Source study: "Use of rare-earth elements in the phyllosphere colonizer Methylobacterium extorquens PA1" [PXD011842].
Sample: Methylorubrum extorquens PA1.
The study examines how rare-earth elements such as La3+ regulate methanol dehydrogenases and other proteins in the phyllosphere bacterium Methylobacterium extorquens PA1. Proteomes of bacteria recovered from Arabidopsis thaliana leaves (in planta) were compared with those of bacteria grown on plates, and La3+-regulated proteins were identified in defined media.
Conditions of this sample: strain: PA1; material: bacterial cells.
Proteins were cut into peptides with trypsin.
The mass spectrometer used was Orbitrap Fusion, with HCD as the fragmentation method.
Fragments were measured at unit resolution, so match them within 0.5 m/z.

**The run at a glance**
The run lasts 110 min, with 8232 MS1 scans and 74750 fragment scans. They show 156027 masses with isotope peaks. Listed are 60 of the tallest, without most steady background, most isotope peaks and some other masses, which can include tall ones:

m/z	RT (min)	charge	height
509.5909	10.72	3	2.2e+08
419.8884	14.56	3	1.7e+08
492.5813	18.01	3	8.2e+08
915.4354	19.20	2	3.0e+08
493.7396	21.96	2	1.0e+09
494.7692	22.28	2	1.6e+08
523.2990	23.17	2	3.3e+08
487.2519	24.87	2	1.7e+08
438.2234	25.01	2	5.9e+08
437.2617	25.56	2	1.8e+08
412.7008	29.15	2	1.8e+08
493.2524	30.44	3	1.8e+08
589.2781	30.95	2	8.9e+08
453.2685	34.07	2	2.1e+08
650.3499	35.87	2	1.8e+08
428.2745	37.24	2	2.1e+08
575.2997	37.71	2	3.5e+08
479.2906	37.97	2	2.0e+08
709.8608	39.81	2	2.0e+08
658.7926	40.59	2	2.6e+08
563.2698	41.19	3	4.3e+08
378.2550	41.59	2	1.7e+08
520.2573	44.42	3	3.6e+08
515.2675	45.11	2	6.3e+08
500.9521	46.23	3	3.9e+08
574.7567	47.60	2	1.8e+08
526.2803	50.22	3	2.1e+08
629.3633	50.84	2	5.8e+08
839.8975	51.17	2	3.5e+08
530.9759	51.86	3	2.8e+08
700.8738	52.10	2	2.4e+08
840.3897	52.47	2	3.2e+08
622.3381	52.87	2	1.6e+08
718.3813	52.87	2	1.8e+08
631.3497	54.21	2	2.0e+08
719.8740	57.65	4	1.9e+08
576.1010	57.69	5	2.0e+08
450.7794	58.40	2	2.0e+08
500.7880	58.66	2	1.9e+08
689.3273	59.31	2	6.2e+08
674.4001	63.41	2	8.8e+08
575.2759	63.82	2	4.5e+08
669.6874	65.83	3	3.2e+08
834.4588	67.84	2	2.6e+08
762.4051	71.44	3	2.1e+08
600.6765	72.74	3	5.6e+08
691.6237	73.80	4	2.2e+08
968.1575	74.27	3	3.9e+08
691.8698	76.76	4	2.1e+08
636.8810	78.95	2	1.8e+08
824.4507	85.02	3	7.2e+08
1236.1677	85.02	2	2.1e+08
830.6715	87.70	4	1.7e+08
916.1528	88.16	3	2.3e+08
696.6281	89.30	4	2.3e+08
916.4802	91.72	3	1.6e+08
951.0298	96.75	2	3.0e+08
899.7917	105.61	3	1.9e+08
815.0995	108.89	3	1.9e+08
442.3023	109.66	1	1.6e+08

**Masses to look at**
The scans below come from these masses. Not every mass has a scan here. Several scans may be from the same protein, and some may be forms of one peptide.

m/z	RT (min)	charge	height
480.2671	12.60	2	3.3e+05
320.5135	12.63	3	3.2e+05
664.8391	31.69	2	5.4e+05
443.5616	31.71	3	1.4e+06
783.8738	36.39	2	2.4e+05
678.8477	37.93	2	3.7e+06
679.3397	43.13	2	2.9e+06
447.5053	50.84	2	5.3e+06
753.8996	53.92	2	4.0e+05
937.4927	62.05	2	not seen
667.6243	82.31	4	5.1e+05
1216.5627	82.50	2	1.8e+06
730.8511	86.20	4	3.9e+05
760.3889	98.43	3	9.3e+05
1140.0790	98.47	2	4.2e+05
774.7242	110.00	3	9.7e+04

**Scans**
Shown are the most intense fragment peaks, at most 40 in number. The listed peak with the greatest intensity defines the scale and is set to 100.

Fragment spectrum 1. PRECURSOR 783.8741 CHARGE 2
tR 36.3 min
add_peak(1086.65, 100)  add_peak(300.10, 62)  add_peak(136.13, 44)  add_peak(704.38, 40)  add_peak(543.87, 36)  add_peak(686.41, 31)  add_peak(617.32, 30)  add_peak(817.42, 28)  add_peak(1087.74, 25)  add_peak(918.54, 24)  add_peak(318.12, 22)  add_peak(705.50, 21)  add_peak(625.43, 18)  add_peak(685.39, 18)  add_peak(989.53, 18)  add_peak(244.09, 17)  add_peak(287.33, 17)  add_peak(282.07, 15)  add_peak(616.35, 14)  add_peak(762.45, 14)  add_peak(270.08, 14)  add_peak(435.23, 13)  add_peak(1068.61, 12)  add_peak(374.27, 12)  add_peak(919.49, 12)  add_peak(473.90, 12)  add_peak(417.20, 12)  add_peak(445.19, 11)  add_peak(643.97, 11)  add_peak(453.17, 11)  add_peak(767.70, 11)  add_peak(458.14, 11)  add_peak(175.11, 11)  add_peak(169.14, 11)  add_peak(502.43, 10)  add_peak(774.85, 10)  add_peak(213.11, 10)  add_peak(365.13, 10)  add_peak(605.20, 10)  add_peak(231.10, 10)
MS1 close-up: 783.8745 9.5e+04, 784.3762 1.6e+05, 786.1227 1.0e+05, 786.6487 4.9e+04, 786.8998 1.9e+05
Candidates, best first:
1. ETSYPATLSGGEAQR (confidence 99%)
Peak annotations:
175.11 y1+
374.27 y3+
617.32 y6+
704.38 y7+
817.42 y8+
918.54 y9+
1086.65 y11+
543.87 y11++
625.43 y12++
231.10 b2+
318.12 b3+
1068.61 y11-H2O+
616.35 y12-H2O++
213.11 b2-H2O+
300.10 b3-H2O+
453.17 a4+
989.53 y10+ or b10-H2O+
774.85 parent-H2O++
136.13 Y immonium
705.50 y7+ isotope
919.49 y9+ isotope
1087.74 y11+ isotope

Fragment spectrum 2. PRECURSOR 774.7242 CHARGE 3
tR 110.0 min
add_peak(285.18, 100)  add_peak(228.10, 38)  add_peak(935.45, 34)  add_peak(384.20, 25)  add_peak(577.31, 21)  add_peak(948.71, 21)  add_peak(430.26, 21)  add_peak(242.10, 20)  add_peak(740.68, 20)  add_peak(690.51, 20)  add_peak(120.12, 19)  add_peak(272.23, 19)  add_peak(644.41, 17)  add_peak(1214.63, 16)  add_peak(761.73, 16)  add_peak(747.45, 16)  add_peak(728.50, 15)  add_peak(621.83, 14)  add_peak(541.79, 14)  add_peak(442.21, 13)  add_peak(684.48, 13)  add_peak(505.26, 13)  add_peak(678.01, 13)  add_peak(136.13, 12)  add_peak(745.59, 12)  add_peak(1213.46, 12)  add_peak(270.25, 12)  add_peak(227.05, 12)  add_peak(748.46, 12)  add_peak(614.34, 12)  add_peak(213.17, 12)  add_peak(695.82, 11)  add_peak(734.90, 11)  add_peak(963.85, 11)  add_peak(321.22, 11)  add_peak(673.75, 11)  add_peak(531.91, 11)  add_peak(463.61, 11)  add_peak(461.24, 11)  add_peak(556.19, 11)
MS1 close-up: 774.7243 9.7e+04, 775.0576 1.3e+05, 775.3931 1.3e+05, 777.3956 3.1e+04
Candidates, best first:
1. (+43.01)-ALGVGDGAQVVVYDGMGLFSAPR (confidence 90%)
Peak annotations:
272.23 y2+
430.26 y4+
577.31 y5+
690.51 y6+
747.45 y7+
935.45 y9+
1213.46 y11+
228.10 b2+
285.18 b3+
384.20 b4+
556.19 b6+
684.48 b8+
120.12 F immonium
136.13 Y immonium

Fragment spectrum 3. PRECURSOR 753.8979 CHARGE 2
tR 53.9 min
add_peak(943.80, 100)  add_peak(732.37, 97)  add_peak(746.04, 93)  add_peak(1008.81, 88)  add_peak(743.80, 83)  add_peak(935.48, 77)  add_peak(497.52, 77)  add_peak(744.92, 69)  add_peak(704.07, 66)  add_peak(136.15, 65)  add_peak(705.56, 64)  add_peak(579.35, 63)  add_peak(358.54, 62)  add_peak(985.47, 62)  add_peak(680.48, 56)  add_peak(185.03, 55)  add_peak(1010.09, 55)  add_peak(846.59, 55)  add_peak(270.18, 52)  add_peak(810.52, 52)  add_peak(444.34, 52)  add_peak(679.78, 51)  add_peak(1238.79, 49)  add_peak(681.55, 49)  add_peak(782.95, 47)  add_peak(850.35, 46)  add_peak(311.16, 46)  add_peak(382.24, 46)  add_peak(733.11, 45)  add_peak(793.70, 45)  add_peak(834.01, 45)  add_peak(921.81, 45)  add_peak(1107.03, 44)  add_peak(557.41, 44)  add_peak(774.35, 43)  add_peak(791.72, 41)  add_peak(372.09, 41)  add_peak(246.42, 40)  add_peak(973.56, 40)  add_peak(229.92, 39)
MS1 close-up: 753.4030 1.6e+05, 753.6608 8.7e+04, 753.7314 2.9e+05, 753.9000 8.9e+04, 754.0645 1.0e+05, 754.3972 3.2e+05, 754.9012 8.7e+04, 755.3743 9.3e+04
Candidates, best first:
1. AVVTGASAGLGFETAR (confidence 90%)
Peak annotations:
246.42 y2+
680.48 y6+
793.70 y7+
850.35 y8+
921.81 y9+
1008.81 y10+
270.18 b3+

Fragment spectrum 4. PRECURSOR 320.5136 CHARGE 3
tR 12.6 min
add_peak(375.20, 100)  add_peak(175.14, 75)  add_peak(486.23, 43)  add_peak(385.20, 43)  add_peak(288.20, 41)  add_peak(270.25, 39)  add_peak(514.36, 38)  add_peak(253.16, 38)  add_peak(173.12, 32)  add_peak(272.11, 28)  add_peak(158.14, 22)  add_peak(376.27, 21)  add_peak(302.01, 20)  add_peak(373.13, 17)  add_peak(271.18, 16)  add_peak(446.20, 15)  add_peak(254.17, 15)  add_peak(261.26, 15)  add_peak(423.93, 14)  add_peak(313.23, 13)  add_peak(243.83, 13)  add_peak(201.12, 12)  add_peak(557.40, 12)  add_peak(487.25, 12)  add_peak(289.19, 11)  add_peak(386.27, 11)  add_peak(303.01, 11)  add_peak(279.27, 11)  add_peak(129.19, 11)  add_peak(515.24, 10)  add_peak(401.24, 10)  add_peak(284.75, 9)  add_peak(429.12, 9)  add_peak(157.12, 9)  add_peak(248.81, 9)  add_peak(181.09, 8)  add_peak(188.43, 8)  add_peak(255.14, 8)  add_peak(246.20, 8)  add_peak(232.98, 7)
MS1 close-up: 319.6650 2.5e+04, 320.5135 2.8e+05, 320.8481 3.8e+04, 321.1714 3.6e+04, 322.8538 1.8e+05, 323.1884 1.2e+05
Candidates, best first:
1. LRDEASLR (confidence 99%)
Peak annotations:
175.14 y1+
288.20 y2+
375.20 y3+
188.43 y3++
446.20 y4+
423.93 y7++
270.25 b2+
385.20 b3+
514.36 b4+
157.12 y1-H2O+
158.14 y1-NH3+
253.16 b2-NH3+
248.81 b4-H2O++
376.27 y3+ isotope
386.27 b3+ isotope
515.24 b4+ isotope

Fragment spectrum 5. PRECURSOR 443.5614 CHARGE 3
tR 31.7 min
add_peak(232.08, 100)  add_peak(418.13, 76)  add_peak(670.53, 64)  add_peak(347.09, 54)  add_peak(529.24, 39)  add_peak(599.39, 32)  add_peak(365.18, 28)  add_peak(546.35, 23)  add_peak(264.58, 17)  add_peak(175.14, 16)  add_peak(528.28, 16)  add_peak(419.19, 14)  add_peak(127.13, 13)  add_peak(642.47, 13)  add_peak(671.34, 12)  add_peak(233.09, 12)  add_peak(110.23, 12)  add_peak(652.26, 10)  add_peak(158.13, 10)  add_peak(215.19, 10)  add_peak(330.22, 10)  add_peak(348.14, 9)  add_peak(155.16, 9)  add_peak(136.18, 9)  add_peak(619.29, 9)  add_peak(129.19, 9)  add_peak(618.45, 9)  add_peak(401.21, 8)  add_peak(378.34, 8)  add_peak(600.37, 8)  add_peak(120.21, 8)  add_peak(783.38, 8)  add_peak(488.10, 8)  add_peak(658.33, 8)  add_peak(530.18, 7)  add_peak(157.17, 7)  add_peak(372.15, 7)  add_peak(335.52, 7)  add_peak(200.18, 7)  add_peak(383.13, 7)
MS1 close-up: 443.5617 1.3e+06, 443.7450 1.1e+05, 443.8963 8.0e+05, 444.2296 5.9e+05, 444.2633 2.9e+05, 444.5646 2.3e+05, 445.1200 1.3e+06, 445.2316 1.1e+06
Candidates, best first:
1. NLHYAALQAN(+0.98)GR (confidence 99%)
Peak annotations:
175.14 y1+
232.08 y2+
347.09 y3+
418.13 y4+
546.35 y5+
365.18 b3+
528.28 b4+
264.58 b4++
599.39 b5+
670.53 b6+
335.52 b6++
783.38 b7+
157.17 y1-H2O+
158.13 y1-NH3+
215.19 y2-NH3+
529.24 y5-NH3+
652.26 b6-H2O+
383.13 b7-H2O++
200.18 a2+
330.22 y6++ or y3-NH3+
401.21 y8++ or y4-NH3+
110.23 H immonium
136.18 Y immonium
419.19 y4+ isotope
530.18 y5-NH3+ isotope
600.37 b5+ isotope
671.34 b6+ isotope

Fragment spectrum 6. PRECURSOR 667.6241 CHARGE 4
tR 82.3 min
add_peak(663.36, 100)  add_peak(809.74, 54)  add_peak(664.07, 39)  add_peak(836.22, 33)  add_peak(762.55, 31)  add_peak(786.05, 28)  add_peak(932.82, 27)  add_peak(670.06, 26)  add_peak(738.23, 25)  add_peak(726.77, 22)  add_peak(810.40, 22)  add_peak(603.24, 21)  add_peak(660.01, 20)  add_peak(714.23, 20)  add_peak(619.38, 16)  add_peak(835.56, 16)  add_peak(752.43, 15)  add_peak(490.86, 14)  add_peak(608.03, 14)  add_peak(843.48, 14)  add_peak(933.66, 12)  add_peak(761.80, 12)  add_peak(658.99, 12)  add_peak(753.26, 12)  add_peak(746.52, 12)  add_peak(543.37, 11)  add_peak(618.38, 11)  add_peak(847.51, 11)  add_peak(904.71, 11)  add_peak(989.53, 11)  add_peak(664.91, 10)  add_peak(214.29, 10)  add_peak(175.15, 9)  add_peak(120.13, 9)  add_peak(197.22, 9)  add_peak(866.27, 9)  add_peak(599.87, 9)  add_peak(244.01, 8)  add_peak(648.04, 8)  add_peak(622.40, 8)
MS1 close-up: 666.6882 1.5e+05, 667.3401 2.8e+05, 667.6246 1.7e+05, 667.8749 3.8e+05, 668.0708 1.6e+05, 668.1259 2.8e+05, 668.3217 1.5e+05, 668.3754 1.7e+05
Candidates, best first:
1. QLATNYLGHFALTGLLRPALSPSAR (confidence 99%)
Peak annotations:
175.15 y1+
619.38 y12++
670.06 y13++
726.77 y14++
761.80 y15++
835.56 y16++
603.24 y17+++
932.82 y18++
622.40 y18+++
989.53 y19++
660.01 y19+++
714.23 y20+++
752.43 y21+++
786.05 y22+++
809.74 y23+++
847.51 y24+++
843.48 b8-H2O+
214.29 a2+
663.36 parent-H2O++++
120.13 F immonium

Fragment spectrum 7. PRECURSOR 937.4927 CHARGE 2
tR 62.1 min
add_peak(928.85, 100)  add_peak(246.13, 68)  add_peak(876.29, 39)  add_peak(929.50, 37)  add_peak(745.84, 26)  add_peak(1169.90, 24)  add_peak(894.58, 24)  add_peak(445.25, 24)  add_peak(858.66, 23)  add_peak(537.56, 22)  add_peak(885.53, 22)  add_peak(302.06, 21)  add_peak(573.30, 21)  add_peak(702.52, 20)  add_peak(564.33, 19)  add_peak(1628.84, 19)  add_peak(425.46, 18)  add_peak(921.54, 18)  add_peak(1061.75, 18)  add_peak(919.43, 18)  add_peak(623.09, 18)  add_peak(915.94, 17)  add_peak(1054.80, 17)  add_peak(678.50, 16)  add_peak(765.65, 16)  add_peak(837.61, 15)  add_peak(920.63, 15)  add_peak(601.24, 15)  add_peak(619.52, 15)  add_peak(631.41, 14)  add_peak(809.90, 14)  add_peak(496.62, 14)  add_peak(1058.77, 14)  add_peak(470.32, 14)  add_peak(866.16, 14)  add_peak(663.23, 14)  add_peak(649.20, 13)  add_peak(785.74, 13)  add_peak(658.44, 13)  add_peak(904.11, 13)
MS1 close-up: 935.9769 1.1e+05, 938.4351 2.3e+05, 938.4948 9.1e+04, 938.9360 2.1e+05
Candidates, best first: not identified

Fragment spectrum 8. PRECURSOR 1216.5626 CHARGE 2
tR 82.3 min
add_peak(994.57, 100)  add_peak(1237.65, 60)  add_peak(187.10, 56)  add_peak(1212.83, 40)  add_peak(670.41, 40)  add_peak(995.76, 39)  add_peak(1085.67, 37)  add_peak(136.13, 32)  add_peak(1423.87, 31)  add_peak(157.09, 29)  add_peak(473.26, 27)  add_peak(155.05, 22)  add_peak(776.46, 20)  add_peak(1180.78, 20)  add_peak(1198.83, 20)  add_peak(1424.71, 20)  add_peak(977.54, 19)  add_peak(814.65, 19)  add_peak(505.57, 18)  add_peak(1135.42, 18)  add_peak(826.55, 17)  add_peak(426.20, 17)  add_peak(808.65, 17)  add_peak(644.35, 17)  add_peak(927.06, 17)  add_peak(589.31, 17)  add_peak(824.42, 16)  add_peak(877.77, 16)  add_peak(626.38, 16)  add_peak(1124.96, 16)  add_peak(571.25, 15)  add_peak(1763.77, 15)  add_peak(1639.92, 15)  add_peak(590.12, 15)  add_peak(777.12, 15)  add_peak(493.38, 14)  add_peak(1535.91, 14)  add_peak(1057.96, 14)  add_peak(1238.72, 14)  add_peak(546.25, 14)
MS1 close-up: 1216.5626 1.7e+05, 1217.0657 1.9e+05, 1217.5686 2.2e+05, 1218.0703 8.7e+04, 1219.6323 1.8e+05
Candidates, best first:
1. ALYDGSWSEWGADPARPVETGPA (confidence 99%)
Peak annotations:
187.10 y2+
670.41 y7+
826.55 y8+
994.57 y10+
1180.78 y12+
1237.65 y13+
1423.87 y14+
777.12 y15++
1639.92 y16+
1124.96 y21++
977.54 y10-NH3+
589.31 b6-H2O+
157.09 a2+
1535.91 b14+ or y15-NH3+
136.13 Y immonium
995.76 y10+ isotope
1238.72 y13+ isotope
1424.71 y14+ isotope

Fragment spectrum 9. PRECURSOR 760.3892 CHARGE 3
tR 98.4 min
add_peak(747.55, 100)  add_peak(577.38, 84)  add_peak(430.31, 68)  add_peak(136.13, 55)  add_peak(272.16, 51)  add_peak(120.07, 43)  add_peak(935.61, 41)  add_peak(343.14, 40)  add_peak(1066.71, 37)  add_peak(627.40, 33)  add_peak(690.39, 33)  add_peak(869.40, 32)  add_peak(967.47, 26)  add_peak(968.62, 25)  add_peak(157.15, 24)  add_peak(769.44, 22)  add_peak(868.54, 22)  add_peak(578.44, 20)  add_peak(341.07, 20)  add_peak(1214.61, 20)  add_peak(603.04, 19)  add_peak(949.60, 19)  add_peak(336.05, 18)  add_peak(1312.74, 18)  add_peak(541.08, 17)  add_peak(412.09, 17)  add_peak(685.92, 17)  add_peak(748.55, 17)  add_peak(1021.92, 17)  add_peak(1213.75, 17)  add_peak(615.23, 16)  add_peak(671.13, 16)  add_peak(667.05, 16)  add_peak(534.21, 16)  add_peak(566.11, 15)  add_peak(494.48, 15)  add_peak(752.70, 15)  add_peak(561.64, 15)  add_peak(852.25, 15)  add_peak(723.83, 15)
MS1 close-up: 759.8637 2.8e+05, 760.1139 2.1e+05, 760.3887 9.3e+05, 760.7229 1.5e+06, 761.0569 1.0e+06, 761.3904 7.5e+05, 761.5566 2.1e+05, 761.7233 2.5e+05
Compared with scan 2, this peptide measures about 43.01 Da lighter. Shared peaks include that scan's y2+, y4+, y5+, y6+, y7+, y9+ and y11+. Moved by the same mass: scan 2's b4+ to 341.07.
Candidates, best first:
1. ALGVGDGAQVVVYDGMGLFSAPR (confidence 99%)
Peak annotations:
272.16 y2+
343.14 y3+
430.31 y4+
577.38 y5+
690.39 y6+
747.55 y7+
935.61 y9+
1213.75 y11+
1312.74 y12+
341.07 b4+
769.44 b9+
868.54 b10+
967.47 b11+
1066.71 b12+
534.21 b12++
615.23 b13++
852.25 b18++
949.60 b11-H2O+
157.15 a2+ or y1-H2O+
120.07 F immonium
136.13 Y immonium
578.44 y5+ isotope
748.55 y7+ isotope

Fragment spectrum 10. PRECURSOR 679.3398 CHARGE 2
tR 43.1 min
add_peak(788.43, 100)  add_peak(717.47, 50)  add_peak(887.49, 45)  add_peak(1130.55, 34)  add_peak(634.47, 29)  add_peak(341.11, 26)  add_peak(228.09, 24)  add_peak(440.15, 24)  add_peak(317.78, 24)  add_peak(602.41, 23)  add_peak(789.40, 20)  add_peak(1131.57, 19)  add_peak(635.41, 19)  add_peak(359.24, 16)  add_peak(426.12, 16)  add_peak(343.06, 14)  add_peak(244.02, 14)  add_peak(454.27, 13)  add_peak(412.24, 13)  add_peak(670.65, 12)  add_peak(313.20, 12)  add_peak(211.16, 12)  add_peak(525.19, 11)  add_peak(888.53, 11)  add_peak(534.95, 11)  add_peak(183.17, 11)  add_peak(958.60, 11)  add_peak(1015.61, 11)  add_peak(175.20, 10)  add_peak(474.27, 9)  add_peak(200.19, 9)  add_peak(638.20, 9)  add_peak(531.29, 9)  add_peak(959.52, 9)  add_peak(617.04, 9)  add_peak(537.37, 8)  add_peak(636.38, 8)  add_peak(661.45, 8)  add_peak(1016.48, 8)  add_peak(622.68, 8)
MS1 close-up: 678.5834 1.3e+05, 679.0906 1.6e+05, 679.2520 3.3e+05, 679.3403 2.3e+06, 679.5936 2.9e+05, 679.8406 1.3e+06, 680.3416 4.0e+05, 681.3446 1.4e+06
Candidates, best first:
1. LNN(+0.98)GAVADAGDIAR (confidence 98%)
Peak annotations:
175.20 y1+
359.24 y3+
474.27 y4+
531.29 y5+
602.41 y6+
717.47 y7+
788.43 y8+
887.49 y9+
958.60 y10+
1015.61 y11+
1130.55 y12+
622.68 y13++
228.09 b2+
343.06 b3+
211.16 b2-NH3+
454.27 b5-NH3+
200.19 a2+
670.65 parent-H2O++
789.40 y8+ isotope
888.53 y9+ isotope
1016.48 y11+ isotope
1131.57 y12+ isotope

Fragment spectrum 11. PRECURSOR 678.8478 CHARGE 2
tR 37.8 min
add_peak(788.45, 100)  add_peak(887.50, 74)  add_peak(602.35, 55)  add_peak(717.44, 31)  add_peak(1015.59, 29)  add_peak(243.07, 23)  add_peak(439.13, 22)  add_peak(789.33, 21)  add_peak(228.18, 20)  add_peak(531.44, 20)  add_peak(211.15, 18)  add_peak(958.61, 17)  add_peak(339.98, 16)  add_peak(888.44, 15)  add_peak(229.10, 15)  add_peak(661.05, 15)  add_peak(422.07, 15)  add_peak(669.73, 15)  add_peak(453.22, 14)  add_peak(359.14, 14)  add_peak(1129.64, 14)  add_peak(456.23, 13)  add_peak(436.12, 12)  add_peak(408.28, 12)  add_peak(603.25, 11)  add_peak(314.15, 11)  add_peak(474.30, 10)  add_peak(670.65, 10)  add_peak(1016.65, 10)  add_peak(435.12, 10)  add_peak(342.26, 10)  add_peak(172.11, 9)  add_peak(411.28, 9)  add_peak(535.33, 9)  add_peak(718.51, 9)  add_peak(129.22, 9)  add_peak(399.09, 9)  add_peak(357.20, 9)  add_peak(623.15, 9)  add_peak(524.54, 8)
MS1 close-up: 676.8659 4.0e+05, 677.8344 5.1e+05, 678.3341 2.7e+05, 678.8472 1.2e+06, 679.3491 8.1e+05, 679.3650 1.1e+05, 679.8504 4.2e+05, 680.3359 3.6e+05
Against scan 10, the neutral mass is about 0.98 Da lighter. Shared peaks include that scan's y4+, y5+, y6+, y7+, y8+, y9+, y10+ and y11+.
Candidates, best first:
1. LNNGAVADAGDIAR (confidence 99%)
Peak annotations:
474.30 y4+
531.44 y5+
602.35 y6+
717.44 y7+
788.45 y8+
887.50 y9+
958.61 y10+
1015.59 y11+
1129.64 y12+
228.18 b2+
342.26 b3+
456.23 y4-H2O+
211.15 b2-NH3+
453.22 b5-NH3+
314.15 a3+
359.14 y7++ or y3+
669.73 parent-H2O++
603.25 y6+ isotope
718.51 y7+ isotope
789.33 y8+ isotope
888.44 y9+ isotope
1016.65 y11+ isotope

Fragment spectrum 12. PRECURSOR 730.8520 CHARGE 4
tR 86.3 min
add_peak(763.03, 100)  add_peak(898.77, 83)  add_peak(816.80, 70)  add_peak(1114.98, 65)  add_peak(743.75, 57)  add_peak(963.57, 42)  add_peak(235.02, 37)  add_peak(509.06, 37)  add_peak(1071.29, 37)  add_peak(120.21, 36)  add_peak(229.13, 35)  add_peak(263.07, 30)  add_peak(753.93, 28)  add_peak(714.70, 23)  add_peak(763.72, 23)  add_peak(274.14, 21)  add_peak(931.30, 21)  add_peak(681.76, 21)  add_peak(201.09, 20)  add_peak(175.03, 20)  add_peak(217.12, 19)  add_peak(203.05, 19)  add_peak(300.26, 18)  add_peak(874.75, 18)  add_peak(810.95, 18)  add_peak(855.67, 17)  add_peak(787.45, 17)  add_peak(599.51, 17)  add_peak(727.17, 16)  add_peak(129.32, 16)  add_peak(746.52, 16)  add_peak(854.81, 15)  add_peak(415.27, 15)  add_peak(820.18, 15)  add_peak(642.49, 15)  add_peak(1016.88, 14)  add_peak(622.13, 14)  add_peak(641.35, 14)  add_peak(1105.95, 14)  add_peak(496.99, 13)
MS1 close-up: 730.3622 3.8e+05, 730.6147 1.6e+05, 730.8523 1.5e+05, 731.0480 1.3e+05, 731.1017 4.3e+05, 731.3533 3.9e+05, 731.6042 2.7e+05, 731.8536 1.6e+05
Candidates, best first:
1. FDLDAMSDTESALPHMLPRPEVFSSK (confidence 90%)
Peak annotations:
763.03 y13++
509.06 y13+++
854.81 y15++
898.77 y16++
599.51 y16+++
1071.29 y19++
1114.98 y20++
743.75 y20+++
263.07 b2+
217.12 y2-NH3+
753.93 y13-H2O++
235.02 a2+
642.49 y17+++ or b12++
714.70 y19+++ or y12++
120.21 F immonium

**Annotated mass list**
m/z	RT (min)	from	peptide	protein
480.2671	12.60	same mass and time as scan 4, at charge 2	LRDEASLR	sseA
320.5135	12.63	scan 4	LRDEASLR	sseA
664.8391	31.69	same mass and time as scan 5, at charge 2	NLHYAALQAN(+0.98)GR	sseA
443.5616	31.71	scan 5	NLHYAALQAN(+0.98)GR	sseA
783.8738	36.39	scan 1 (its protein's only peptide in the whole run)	ETSYPATLSGGEAQR	ABC transporter ATP-binding protein (A0AAX3WGY2) (rests on one peptide)
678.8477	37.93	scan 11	LNNGAVADAGDIAR	sseA
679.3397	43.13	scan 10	LNN(+0.98)GAVADAGDIAR	sseA
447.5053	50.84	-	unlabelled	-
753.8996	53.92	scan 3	AVVTGASAGLGFETAR	SDR family oxidoreductase (A0A2N9AN09)
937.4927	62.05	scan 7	unlabelled	-
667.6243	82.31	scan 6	QLATNYLGHFALTGLLRPALSPSAR	SDR family oxidoreductase (A0A2N9AN09)
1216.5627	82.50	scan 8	ALYDGSWSEWGADPARPVETGPA	sseA
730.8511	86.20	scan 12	FDLDAMSDTESALPHMLPRPEVFSSK	sseA
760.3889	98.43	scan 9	ALGVGDGAQVVVYDGMGLFSAPR	sseA
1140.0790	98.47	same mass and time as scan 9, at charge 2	ALGVGDGAQVVVYDGMGLFSAPR	sseA
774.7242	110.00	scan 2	(+43.01)-ALGVGDGAQVVVYDGMGLFSAPR	sseA

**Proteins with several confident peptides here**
- Scans 2, 4, 5, 8, 9, 10, 11 and 12: 6 peptides of 3-mercaptopyruvate sulfurtransferase (sseA, A0A2N9ARF7, Methylorubrum extorquens). These scans cover residues 52-77, 80-102, 149-162, 201-220 and 260-282 of its 282 residues.
- Scans 3 and 6: 2 peptides of SDR family oxidoreductase (KEC54_20445, A0A2N9AN09, Methylorubrum extorquens). These scans cover residues 19-34 and 120-144 of its 306 residues.